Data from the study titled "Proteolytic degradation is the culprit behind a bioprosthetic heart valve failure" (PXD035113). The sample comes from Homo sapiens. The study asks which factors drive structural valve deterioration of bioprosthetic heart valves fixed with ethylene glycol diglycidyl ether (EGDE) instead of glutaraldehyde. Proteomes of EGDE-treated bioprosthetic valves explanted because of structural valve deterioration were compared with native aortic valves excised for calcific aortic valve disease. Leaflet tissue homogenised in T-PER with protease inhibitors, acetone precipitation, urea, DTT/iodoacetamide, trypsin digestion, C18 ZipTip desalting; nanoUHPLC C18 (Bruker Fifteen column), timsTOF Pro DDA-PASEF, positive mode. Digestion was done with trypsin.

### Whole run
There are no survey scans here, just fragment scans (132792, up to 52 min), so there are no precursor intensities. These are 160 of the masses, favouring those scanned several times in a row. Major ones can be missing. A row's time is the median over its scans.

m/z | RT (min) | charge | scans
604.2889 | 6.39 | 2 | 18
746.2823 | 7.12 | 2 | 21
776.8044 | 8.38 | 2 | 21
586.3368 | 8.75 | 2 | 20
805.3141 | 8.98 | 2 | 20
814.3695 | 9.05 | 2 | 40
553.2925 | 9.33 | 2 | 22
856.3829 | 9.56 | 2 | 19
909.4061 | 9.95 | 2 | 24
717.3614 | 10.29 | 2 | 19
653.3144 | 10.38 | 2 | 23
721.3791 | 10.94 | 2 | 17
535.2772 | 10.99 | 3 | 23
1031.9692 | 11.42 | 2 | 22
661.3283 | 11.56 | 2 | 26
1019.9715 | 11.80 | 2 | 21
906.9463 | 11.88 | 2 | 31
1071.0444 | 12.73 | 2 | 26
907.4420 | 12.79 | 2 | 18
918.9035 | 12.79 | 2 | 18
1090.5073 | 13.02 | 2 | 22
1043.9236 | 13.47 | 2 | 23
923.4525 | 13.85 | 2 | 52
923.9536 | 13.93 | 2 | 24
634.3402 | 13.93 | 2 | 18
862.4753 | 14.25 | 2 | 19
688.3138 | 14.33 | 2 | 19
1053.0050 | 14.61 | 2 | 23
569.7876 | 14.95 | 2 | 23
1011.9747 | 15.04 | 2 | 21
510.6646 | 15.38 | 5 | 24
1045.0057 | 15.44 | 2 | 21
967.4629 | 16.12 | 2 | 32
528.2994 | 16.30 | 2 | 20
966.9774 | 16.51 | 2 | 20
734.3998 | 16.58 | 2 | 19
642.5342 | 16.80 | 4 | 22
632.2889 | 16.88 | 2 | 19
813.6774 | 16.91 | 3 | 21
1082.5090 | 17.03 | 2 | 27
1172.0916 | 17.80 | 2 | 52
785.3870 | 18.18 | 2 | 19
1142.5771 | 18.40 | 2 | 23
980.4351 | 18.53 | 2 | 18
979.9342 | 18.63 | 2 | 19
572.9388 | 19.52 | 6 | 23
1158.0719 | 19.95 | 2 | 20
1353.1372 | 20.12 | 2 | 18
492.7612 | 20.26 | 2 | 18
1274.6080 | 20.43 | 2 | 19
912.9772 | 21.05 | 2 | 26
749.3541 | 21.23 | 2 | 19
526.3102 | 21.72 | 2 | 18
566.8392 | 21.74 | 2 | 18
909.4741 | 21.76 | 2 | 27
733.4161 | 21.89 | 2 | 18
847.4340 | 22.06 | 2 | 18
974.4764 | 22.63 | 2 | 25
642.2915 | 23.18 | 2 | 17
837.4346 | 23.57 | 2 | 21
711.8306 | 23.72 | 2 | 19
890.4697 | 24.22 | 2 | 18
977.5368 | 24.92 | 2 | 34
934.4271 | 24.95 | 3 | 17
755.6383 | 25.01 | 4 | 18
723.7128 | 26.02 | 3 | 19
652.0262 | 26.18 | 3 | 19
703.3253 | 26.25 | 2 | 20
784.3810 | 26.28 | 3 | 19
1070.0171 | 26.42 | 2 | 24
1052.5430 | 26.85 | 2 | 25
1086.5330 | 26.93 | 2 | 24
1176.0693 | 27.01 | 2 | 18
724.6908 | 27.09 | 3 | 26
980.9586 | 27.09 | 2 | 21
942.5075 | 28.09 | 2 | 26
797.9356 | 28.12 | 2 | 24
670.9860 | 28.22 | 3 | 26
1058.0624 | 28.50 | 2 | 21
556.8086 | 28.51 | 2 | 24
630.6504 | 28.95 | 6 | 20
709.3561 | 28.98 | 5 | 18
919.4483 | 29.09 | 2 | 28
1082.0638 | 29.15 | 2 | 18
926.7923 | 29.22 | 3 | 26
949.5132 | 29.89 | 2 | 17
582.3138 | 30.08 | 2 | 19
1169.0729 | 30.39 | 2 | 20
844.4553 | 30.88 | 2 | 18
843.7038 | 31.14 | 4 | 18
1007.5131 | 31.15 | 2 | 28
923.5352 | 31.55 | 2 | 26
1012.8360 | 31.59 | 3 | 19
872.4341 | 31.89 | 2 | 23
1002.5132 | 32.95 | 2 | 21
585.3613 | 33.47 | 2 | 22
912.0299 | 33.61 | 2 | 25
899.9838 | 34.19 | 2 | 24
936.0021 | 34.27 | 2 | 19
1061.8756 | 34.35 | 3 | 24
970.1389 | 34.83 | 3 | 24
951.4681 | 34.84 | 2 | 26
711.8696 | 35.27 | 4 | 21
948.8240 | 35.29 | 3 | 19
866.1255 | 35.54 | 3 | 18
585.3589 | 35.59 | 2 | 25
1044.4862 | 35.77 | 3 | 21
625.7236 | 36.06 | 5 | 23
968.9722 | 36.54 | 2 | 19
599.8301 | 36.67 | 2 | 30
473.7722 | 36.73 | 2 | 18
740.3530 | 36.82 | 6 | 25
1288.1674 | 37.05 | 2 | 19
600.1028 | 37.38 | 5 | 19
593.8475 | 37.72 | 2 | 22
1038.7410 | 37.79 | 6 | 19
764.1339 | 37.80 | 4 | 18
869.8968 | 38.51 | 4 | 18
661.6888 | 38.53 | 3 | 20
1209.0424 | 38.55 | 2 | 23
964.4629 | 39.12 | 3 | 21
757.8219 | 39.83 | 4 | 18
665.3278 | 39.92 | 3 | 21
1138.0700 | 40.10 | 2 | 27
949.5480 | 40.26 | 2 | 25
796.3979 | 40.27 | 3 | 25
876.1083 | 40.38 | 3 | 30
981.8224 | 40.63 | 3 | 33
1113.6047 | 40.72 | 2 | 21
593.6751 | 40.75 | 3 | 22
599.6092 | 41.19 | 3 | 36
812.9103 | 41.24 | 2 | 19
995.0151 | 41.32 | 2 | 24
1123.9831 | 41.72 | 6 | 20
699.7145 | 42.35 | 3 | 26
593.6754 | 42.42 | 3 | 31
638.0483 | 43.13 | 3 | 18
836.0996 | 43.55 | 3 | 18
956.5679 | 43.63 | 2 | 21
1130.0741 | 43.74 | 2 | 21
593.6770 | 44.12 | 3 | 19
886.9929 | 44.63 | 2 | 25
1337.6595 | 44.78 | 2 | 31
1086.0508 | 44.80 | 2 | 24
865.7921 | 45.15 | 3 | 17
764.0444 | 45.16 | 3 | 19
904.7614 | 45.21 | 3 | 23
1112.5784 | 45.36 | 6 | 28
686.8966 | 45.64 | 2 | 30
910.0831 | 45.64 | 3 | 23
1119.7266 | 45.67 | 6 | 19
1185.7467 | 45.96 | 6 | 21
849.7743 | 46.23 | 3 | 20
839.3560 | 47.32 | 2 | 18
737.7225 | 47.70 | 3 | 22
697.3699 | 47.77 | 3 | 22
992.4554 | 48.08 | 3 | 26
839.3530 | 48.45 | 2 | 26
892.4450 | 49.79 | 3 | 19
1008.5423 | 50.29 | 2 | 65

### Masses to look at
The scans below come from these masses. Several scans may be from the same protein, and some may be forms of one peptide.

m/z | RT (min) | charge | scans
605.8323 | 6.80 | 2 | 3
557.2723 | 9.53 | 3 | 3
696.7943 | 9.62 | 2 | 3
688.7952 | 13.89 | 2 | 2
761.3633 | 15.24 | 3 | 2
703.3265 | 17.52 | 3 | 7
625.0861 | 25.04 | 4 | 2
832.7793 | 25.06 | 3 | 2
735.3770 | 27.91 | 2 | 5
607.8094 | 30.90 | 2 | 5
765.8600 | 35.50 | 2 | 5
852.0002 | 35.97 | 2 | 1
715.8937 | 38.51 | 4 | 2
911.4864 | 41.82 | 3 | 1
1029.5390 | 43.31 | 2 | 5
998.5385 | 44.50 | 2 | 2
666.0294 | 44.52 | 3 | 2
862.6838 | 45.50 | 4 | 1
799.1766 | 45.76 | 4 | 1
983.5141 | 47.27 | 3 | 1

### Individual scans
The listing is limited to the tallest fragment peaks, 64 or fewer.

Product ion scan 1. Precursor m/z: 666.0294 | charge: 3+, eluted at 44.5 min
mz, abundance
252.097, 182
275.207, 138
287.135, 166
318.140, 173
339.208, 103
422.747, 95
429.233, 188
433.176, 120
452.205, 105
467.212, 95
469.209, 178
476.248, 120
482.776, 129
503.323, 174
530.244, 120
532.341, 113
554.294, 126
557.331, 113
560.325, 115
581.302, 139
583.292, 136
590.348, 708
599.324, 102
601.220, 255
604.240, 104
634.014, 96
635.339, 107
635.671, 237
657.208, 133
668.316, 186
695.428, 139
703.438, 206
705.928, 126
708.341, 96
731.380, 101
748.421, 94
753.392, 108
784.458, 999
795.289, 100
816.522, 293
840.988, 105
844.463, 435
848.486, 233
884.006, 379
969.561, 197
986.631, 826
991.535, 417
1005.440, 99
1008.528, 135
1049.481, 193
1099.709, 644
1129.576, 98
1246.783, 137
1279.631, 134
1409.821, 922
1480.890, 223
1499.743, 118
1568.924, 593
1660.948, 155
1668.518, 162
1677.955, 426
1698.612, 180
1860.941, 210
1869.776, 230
Fragment annotation: y14++ 784.458, y12+ 1409.821, y9+ 986.631, y5+ 590.348, y10+ 1099.709, y15-H2O+ 1677.955, y16++ 884.006, y7+ 816.522, y15++ 848.486, y13+ 1480.890, y6+ 703.438, b10-H2O+ 1049.481, internal ISLD 429.233, internal SAYF 469.209, y4+ 503.323, internal AQS 287.135, y2+ 275.207, y11+ 1246.783
Proposed peptide: NDAQSAYFIGLLISLDKK
P(correct): 99%

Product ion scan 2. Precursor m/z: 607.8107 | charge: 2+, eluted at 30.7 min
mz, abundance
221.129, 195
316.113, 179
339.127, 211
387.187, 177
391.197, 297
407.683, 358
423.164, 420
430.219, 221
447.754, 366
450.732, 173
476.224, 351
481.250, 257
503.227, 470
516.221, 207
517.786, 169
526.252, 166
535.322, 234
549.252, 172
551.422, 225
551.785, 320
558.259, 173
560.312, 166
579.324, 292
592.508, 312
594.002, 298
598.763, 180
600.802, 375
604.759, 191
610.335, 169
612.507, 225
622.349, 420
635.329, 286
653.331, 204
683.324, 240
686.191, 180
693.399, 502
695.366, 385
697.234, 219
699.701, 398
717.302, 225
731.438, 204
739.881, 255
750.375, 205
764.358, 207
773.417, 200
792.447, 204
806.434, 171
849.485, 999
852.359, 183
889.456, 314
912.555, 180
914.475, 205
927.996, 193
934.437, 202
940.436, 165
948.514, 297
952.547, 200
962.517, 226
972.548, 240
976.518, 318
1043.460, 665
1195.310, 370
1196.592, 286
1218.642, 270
Fragment annotation: y8+ 849.485, y6+ 693.399, b3+ 423.164, y5+ 622.349, y4+ 535.322, y7+ 792.447
Proposed peptide: YW[Oxidation]GVASFLQK
P(correct): 65%

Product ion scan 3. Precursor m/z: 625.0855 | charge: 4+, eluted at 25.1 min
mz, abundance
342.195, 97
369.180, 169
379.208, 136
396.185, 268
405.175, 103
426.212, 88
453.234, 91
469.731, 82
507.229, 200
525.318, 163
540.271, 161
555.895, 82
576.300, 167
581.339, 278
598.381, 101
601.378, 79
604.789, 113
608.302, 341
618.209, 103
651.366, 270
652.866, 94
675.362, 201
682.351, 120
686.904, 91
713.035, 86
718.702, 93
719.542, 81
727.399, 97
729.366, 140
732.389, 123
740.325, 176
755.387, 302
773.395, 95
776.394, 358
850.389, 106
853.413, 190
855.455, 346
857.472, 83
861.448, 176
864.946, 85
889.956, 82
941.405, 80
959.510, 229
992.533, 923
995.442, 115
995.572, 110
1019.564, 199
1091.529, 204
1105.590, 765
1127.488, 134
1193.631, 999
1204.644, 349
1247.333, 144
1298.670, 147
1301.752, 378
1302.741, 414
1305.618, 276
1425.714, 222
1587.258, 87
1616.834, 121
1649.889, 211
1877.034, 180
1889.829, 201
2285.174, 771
Fragment annotation: nothing assigned
Proposed peptide: unidentified

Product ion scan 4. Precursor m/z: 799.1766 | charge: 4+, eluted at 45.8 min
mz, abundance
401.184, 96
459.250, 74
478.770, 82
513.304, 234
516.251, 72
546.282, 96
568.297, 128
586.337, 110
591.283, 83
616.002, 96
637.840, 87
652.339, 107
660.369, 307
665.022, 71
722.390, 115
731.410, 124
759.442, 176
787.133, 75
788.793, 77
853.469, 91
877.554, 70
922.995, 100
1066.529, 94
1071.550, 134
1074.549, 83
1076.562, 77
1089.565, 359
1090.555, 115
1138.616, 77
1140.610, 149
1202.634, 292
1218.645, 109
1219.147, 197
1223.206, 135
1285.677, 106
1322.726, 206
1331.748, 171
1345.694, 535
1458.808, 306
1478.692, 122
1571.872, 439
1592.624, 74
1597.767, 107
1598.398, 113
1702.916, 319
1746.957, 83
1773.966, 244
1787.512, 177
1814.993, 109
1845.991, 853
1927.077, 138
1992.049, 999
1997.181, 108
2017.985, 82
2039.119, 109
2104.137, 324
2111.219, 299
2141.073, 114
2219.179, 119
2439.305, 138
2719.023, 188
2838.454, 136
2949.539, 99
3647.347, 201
Fragment annotation: y17+ 1992.049, y11+ 1345.694, y13+ 1571.872, b11+ 1089.565, y14+ 1702.916, b6+ 660.369, y12+ 1458.808, b12+ 1202.634, y15+ 1773.966, b5+ 513.304, b7+ 759.442, b11-H2O+ 1071.550, y6+ 722.390, y16++ 922.995, y27-NH3+ 2949.539, y10++ 637.840, b10-H2O++ 478.770, b9++ 459.250
Proposed peptide: KVDAVFVGTGDLFAAMLLAWTHKHPNNLK
P(correct): 99%

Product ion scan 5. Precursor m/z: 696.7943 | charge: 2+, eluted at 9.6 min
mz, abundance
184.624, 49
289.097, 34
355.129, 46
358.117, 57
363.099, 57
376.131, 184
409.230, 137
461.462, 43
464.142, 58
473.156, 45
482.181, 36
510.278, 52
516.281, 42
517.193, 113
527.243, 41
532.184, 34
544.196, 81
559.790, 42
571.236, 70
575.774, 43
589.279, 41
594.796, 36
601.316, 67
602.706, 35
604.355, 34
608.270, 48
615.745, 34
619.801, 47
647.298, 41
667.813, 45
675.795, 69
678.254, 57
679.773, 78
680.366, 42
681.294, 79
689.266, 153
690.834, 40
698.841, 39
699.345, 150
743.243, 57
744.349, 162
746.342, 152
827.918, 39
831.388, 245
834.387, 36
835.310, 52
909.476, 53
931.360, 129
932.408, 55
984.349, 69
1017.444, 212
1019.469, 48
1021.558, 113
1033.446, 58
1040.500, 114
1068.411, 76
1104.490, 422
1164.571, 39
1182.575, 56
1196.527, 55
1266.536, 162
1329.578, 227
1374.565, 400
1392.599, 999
Fragment annotation: y9+ 1104.490, y7+ 831.388, y8+ 1017.444, b3+ 376.131, y6+ 744.349, y3+ 409.230, b4-H2O+ 544.196, b8+ 984.349, b3-H2O+ 358.117, y4+ 510.278, y10-NH3++ 608.270, b2+ 289.097
Proposed peptide: C[Carbamidomethyl]QSWSSM[Oxidation]TPHR
P(correct): 99%

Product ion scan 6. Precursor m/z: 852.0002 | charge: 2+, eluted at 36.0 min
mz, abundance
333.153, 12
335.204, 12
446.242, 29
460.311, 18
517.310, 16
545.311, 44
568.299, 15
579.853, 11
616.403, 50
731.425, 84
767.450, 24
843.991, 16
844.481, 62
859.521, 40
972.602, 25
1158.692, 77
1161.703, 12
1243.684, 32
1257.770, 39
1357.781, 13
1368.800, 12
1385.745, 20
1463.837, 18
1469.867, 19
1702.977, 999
Fragment annotation: y7+ 731.425, y10+ 1158.692, b7+ 844.481, y6+ 616.403, b5+ 545.311, y8+ 859.521, y11+ 1257.770, b11+ 1243.684, b4+ 446.242, y9+ 972.602, b13+ 1469.867, y4+ 460.311, y12-NH3+ 1368.800, y10++ 579.853
Proposed peptide: LGFQVWLKN[Deamidated]GVILSK
P(correct): 99%

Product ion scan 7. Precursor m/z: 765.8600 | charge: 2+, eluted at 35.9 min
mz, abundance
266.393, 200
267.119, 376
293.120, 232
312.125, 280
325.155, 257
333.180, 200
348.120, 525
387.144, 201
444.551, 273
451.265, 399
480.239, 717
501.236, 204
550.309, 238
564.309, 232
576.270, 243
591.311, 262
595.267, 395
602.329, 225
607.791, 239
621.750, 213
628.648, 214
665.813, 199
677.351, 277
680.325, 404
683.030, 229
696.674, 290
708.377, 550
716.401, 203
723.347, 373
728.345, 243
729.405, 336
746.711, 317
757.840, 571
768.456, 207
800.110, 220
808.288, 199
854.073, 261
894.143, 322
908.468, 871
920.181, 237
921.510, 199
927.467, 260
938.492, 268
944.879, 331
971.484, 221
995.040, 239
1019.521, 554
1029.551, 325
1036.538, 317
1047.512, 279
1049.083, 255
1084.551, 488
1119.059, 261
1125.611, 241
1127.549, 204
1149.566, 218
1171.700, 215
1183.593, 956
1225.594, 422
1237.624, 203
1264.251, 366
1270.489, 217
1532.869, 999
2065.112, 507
Fragment annotation: y10+ 1183.593, y8+ 908.468, y4+ 480.239, y9-NH3+ 1019.521, b3+ 348.120, y9+ 1036.538, y3+ 333.180
Proposed peptide: TDMFQTVDLFEGK
P(correct): 90%

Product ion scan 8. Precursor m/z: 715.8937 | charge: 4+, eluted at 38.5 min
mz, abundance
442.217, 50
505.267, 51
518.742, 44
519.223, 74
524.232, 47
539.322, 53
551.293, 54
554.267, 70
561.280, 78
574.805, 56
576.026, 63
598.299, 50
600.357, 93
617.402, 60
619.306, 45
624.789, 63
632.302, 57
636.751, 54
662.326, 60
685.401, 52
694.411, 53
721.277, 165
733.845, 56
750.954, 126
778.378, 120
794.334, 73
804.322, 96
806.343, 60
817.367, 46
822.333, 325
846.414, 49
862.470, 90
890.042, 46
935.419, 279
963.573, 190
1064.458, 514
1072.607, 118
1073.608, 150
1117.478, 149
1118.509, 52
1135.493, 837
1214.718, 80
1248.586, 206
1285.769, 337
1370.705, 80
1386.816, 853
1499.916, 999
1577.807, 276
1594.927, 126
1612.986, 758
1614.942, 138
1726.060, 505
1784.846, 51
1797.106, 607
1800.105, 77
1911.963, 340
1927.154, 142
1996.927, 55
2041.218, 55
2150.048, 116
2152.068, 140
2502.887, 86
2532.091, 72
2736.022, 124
Fragment annotation: y13+ 1499.916, y12+ 1386.816, b10+ 1135.493, y14+ 1612.986, y16+ 1797.106, b9+ 1064.458, y15+ 1726.060, y11+ 1285.769, b7+ 822.333, b8+ 935.419, b11+ 1248.586, y17++ 963.573, b6+ 721.277, b10-H2O+ 1117.478, b7-H2O+ 804.322, y10+ 1214.718, b4+ 519.223, a7+ 794.334, y15+++ 576.026, b11++ 624.789, y5+ 617.402, y12-NH3++ 685.401, y16-H2O++ 890.042
Proposed peptide: KTC[Carbamidomethyl]ESDTLEALLLTASERPKPLLFK
P(correct): 99%

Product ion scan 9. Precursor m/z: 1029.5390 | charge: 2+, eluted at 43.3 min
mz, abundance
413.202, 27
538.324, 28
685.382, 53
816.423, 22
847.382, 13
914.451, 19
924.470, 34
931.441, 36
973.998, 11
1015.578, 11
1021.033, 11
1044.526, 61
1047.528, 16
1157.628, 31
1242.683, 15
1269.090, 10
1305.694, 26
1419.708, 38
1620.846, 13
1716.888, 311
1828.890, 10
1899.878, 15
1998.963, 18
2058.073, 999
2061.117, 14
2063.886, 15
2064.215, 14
Fragment annotation: precursor+ 2058.073, y14+ 1716.888, y8+ 1044.526, y5+ 685.382, y11+ 1419.708, y7+ 931.441, y9+ 1157.628, b5+ 538.324, internal PVTD 413.202, y6+ 816.423, y15-H2O++ 914.451, b11+ 1242.683, precursor-NH3++ 1021.033, y15-NH3+ 1828.890
Proposed peptide: LVEPVTDFLLDMPYHIR
P(correct): 99%

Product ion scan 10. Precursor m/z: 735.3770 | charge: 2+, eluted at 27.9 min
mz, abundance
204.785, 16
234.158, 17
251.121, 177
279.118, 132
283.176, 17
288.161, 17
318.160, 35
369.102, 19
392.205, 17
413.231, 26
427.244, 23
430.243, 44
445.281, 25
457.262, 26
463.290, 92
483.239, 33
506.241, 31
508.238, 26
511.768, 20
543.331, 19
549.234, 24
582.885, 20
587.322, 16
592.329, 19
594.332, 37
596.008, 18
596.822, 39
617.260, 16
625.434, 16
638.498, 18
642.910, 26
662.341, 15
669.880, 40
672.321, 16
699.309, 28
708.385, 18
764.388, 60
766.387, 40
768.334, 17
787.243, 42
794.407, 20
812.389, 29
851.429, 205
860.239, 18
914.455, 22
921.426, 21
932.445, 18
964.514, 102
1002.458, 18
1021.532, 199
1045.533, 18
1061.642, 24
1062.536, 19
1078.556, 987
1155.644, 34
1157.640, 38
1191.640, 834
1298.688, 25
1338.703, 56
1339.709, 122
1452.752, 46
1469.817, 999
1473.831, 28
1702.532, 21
Fragment annotation: y10+ 1078.556, y11+ 1191.640, y7+ 851.429, y9+ 1021.532, a2+ 251.121, b2+ 279.118, y8+ 964.514, y4+ 463.290, y6+ 764.388, y12+ 1338.703, b5+ 506.241, y4-H2O+ 445.281, b3+ 392.205, y11-H2O++ 587.322
Proposed peptide: MFIGGLSWDTSKK
P(correct): 99%

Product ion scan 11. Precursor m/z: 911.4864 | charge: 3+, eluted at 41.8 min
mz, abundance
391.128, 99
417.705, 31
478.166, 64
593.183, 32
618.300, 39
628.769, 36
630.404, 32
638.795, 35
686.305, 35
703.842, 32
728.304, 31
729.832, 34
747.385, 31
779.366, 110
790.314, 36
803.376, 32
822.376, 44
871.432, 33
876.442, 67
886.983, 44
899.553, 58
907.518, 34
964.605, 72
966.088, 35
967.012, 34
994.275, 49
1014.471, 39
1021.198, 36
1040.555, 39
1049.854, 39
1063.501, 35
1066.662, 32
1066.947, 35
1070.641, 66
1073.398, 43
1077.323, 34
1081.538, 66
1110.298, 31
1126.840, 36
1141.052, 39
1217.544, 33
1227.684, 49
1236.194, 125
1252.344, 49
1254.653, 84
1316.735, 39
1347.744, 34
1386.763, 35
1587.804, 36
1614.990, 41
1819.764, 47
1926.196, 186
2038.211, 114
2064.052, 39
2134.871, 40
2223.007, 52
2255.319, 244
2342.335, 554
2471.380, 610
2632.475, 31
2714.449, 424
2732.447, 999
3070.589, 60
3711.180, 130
Fragment annotation: precursor+ 2732.447, y22+ 2471.380, y21+ 2342.335, y20+ 2255.319, y22++ 1236.194, b3+ 391.128, y19++ 1070.641, b4+ 478.166, y22-NH3++ 1227.684, b5+ 593.183
Proposed peptide: TC[Carbamidomethyl]ESDTLEALLLTASERPKPLLFK
P(correct): 60%

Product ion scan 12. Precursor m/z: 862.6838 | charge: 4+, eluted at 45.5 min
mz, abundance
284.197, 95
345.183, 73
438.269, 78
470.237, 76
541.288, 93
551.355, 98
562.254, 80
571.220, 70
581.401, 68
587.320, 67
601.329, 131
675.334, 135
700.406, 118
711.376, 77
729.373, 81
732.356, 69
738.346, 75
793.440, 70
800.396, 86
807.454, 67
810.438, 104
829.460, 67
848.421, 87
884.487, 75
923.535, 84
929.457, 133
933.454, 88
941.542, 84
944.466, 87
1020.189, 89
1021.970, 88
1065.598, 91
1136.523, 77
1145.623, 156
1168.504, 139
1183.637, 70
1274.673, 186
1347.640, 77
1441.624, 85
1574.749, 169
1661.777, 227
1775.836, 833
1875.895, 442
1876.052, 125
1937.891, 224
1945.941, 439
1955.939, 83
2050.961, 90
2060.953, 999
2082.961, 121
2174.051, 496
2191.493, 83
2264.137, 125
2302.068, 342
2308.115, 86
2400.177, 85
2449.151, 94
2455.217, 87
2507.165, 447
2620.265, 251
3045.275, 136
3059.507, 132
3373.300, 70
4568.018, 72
Fragment annotation: y18+ 2060.953, y15+ 1775.836, y19+ 2174.051, y22+ 2507.165, y17+ 1945.941, y23+ 2620.265, y14+ 1661.777, b12+ 1274.673, y13+ 1574.749, b11+ 1145.623, b6+ 601.329, b8-H2O+ 810.438, internal PLQVL 551.355, y4+ 541.288, y18-H2O++ 1021.970, b9-H2O+ 923.535, b9+ 941.542, internal PLQV 438.269, b7-H2O+ 711.376, y11+ 1347.640, b5-H2O+ 470.237, y12++ 738.346
Proposed peptide: AATFPLQVLGFEIDAVNSVQFSNHTGYAHWK
P(correct): 90%

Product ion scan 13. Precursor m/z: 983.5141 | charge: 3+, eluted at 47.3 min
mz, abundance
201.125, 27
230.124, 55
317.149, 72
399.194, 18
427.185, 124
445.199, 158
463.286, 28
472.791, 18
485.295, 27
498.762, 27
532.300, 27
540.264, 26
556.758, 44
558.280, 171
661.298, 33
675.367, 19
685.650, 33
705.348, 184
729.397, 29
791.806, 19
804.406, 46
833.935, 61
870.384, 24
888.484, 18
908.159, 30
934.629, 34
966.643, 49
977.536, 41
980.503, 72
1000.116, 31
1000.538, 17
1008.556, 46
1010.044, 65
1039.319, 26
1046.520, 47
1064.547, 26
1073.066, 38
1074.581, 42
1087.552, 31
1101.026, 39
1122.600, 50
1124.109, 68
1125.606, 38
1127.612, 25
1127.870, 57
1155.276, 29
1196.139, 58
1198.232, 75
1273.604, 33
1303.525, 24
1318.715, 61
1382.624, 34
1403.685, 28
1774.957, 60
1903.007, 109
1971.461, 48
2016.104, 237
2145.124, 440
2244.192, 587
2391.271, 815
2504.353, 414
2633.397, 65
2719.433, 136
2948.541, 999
Fragment annotation: precursor+ 2948.541, y20+ 2391.271, y19+ 2244.192, y18+ 2145.124, y21+ 2504.353, y17+ 2016.104, b6+ 705.348, b5+ 558.280, b4+ 445.199, b4-H2O+ 427.185, y16+ 1903.007, y22+ 2633.397, y15+ 1774.957, y20++ 1196.139, y19++ 1122.600, b9+ 1046.520, b7+ 804.406, y17++ 1008.556, y18++ 1073.066, y12++ 729.397, y7-H2O++ 463.286, a2+ 201.125, b5-H2O+ 540.264, y18-NH3++ 1064.547
Proposed peptide: [Acetyl]-SVSEIFVELQGFLAAEQDIREEIRK
P(correct): 90%

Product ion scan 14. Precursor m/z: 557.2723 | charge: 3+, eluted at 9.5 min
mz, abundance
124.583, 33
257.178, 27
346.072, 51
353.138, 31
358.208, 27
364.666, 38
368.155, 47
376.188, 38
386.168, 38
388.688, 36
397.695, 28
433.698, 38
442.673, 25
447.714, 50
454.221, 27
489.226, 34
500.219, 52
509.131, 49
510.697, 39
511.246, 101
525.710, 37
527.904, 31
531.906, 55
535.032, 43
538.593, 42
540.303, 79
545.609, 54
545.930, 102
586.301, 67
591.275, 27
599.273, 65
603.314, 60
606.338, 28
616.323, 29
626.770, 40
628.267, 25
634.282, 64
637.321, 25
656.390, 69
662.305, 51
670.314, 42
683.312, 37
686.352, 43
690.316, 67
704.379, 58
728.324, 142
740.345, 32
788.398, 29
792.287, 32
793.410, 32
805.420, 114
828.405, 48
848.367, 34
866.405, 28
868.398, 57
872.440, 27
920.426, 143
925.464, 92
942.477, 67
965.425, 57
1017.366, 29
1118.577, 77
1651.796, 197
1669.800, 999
Fragment annotation: precursor+ 1669.800, b5+ 728.324, y7+ 805.420, y8-NH3+ 925.464, y5-NH3+ 586.301, y8+ 942.477, y5+ 603.314, y6+ 704.379, y6-H2O+ 686.352, b5++ 364.666, b6-NH3+ 848.367, y7-NH3+ 788.398, b9++ 591.275
Proposed peptide: [Carbamidomethyl]-RAPWC[Carbamidomethyl]HTTNSQVR
P(correct): 35%

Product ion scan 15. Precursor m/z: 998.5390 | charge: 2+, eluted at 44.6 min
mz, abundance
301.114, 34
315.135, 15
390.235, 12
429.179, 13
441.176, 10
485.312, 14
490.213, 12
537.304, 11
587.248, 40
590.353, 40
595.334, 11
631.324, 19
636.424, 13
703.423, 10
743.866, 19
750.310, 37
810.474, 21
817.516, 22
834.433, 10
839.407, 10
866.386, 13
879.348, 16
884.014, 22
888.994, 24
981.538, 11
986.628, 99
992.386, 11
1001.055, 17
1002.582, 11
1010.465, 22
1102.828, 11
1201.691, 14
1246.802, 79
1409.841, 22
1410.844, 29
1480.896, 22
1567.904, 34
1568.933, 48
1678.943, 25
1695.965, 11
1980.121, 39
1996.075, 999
The same neutral mass as scan 1, in a different charge state and at about the same time. The peaks in common include that scan's y5+, y6+, y9+, y12+, y13+ and y16++.
Fragment annotation: precursor+ 1996.075, y9+ 986.628, b6+ 587.248, y5+ 590.353, b7+ 750.310, b3+ 301.114, y14+ 1567.904, y12+ M+1 1410.844, y15-NH3+ 1678.943, b9+ 1010.465, y12+ 1409.841, y16++ 884.014, y13+ 1480.896, b8-H2O+ 879.348, y4-H2O+ 485.312, b4+ 429.179, y3+ 390.235, y15+ 1695.965, y6+ 703.423
Proposed peptide: NDAQSAYFIGLLISLDKK
P(correct): 99%

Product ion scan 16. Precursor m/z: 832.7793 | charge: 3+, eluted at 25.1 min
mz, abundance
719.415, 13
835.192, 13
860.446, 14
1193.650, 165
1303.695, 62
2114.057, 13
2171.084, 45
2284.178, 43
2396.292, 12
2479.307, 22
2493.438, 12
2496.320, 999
Fragment annotation: precursor+ 2496.320, b12+ 1303.695, y19+ 2171.084, y20+ 2284.178, y7+ 860.446, y18+ 2114.057, b7+ 719.415
Proposed peptide: VILGAHQEVNLEPHVQEIEVSR
P(correct): 90%

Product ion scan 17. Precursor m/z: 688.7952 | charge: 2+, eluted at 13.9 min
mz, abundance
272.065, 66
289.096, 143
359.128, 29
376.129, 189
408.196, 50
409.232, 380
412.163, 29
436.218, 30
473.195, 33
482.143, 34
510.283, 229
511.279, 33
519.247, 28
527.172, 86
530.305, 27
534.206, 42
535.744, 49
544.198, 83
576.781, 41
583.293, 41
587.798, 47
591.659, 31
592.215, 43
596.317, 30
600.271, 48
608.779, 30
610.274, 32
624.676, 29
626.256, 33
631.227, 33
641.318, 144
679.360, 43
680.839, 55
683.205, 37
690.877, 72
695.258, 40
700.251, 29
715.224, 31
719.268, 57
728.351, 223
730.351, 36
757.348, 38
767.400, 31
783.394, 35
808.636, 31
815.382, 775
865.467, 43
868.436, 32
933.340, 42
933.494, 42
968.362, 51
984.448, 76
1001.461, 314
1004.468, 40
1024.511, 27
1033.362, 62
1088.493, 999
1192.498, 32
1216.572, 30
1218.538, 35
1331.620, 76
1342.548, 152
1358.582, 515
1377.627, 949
Compared with scan 5, the neutral mass is about 16.00 Da lighter. Shared peaks include that scan's b2+, b3+, y3+ and y4+. Moved by the same mass: scan 5's b8+ to 968.362, y6+ to 728.351, y7+ to 815.382, y8+ to 1001.461, y9+ to 1088.493.
Fragment annotation: y9+ 1088.493, y7+ 815.382, y3+ 409.232, y8+ 1001.461, y4+ 510.283, y6+ 728.351, b3+ 376.129, y5+ 641.318, b2+ 289.096, b4-H2O+ 544.198, b8+ 968.362, y7++ 408.196, y9-H2O++ 535.744, y10-NH3++ 600.271, b5-H2O+ 631.227, y10++ 608.779
Proposed peptide: C[Carbamidomethyl]QSWSSMTPHR
P(correct): 99%

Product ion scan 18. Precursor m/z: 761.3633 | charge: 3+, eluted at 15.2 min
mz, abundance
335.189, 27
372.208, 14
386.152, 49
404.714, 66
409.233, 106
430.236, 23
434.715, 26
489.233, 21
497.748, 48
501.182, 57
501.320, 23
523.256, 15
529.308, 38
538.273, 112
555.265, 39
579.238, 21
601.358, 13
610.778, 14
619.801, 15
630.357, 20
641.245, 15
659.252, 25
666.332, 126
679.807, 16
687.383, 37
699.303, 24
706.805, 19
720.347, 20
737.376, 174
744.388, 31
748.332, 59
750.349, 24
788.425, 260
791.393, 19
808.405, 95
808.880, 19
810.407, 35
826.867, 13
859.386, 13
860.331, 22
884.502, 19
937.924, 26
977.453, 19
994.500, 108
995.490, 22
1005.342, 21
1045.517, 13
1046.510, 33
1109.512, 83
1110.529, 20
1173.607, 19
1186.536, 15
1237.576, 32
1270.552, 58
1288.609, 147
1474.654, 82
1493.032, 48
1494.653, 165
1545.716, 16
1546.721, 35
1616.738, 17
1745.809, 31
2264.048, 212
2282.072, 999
Fragment annotation: precursor+ 2282.072, b8+ 788.425, y6+ 737.376, y12+ 1494.653, b12+ 1288.609, y5+ 666.332, y4+ 538.273, y8+ 994.500, y3+ 409.233, y7+ 808.405, y9+ 1109.512, b13+ 1474.654, y7++ 404.714, internal PC[Carbamidomethyl]Q 386.152, y8++ 497.748, y9++ 555.265, b5+ 529.308, b7+ 687.383, y10+ 1237.576, b7-H2O++ 335.189, y11++ 699.303, b4+ 430.236, y8-NH3++ 489.233, y6-NH3+ 720.347, b6+ 630.357, y7-NH3+ 791.393, y17++ 977.453, b15++ 808.880, b15+ 1616.738, b14+ 1545.716, b10++ 523.256, y10-NH3++ 610.778, y14++ 826.867, b10+ 1045.517
Proposed peptide: RATTVTGTPC[Carbamidomethyl]QDWAAQEPHR
P(correct): 99%

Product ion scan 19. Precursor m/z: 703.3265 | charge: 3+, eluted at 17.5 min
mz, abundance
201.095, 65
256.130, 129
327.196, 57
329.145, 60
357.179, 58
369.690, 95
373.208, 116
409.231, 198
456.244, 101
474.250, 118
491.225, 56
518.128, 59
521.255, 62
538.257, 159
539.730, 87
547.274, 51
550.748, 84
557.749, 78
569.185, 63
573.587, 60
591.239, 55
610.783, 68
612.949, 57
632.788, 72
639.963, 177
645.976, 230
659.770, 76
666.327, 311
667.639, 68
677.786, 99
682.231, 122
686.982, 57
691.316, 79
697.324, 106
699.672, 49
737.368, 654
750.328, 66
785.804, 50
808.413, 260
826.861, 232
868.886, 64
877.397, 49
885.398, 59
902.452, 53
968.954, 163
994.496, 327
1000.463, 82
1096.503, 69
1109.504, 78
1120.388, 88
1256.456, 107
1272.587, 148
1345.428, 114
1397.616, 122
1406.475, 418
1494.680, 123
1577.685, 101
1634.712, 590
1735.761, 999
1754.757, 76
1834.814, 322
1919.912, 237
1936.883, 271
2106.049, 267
Fragment annotation: y15+ 1735.761, y6+ 737.368, y14-H2O+ 1634.712, y8+ 994.496, y16+ 1834.814, y5+ 666.327, y7+ 808.413, y14++ 826.861, y3+ 409.231, b3-H2O+ 256.130, y12+ 1494.680, y11+ 1397.616, b4+ 373.208, precursor-H2O+++ 697.324, y13-H2O+ 1577.685, b5+ 456.244, y9+ 1109.504, y10-NH3++ 610.783, y4-NH3+ 521.255, internal AQE 329.145
Proposed peptide: ATTVT[Dehydrated]GTPC[Carbamidomethyl]QDWAAQEPHR
P(correct): 45%
Next best: ATTVTGT[Dehydrated]PC[Carbamidomethyl]QDWAAQEPHR, 25%; AT[Dehydrated]TVTGTPC[Carbamidomethyl]QDWAAQEPHR, 10%; ATT[Dehydrated]VTGTPC[Carbamidomethyl]QDWAAQEPHR, 10%

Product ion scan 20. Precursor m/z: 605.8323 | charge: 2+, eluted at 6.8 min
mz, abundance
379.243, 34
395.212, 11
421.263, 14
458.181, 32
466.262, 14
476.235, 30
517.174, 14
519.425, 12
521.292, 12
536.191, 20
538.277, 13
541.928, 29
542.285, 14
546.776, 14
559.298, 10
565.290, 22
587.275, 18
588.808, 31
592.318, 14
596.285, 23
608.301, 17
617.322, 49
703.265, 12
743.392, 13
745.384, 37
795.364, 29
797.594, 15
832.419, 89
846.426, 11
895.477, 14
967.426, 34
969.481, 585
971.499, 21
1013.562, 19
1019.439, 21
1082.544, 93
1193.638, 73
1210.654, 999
Fragment annotation: precursor+ 1210.654, y8+ 969.481, y9+ 1082.544, y7+ 832.419, y5+ 617.322, y6+ 745.384, b3+ 379.243, y8-H2O++ 476.235
Proposed peptide: KIHSQEEALR
P(correct): 99%

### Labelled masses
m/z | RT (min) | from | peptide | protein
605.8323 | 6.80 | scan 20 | KIHSQEEALR | PDXK
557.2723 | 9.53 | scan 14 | [Carbamidomethyl]-RAPWC[Carbamidomethyl]HTTNSQVR (only a guess) | PLG, if the peptide is right
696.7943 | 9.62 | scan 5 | C[Carbamidomethyl]QSWSSM[Oxidation]TPHR | PLG (or a close relative)
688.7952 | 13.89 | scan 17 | C[Carbamidomethyl]QSWSSMTPHR | PLG (or a close relative)
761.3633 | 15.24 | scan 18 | RATTVTGTPC[Carbamidomethyl]QDWAAQEPHR | PLG
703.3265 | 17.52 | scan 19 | ATTVT[Dehydrated]GTPC[Carbamidomethyl]QDWAAQEPHR (site uncertain) | PLG
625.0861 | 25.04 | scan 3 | unlabelled | -
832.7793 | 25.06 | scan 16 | VILGAHQEVNLEPHVQEIEVSR | PLG
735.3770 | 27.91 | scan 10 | MFIGGLSWDTSKK | HNRNPDL
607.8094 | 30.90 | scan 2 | YW[Oxidation]GVASFLQK (uncertain) | RBP4, if the peptide is right
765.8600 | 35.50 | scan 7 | TDMFQTVDLFEGK | TAGLN
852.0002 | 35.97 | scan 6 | LGFQVWLKN[Deamidated]GVILSK | TAGLN
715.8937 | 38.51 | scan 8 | KTC[Carbamidomethyl]ESDTLEALLLTASERPKPLLFK | UGGT1
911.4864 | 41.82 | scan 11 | TC[Carbamidomethyl]ESDTLEALLLTASERPKPLLFK (uncertain) | UGGT1, if the peptide is right
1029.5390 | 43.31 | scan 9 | LVEPVTDFLLDMPYHIR | PDGFRB
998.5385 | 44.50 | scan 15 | NDAQSAYFIGLLISLDKK | MRC1
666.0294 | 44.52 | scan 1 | NDAQSAYFIGLLISLDKK | MRC1
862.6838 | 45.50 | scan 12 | AATFPLQVLGFEIDAVNSVQFSNHTGYAHWK | PDXK
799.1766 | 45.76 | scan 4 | KVDAVFVGTGDLFAAMLLAWTHKHPNNLK | PDXK
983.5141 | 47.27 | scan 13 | [Acetyl]-SVSEIFVELQGFLAAEQDIREEIRK | TSN

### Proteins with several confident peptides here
- Scans 4, 12 and 20: 3 peptides of Pyridoxal kinase (PDXK, O00764). These scans cover residues 23-53, 161-170 and 225-253 of its 312 residues.
- Scans 5, 16, 17, 18 and 19: 4 peptides of Plasminogen (PLG, P00747). These scans cover residues 398-408, 493-512 and 635-656 of its 810 residues. 1 of the peptides could also come from a close relative. Scan 14 may belong here too.
- Scans 6 and 7: 2 peptides of Transgelin (TAGLN, Q01995). These scans cover residues 50-64 and 109-121 of its 201 residues.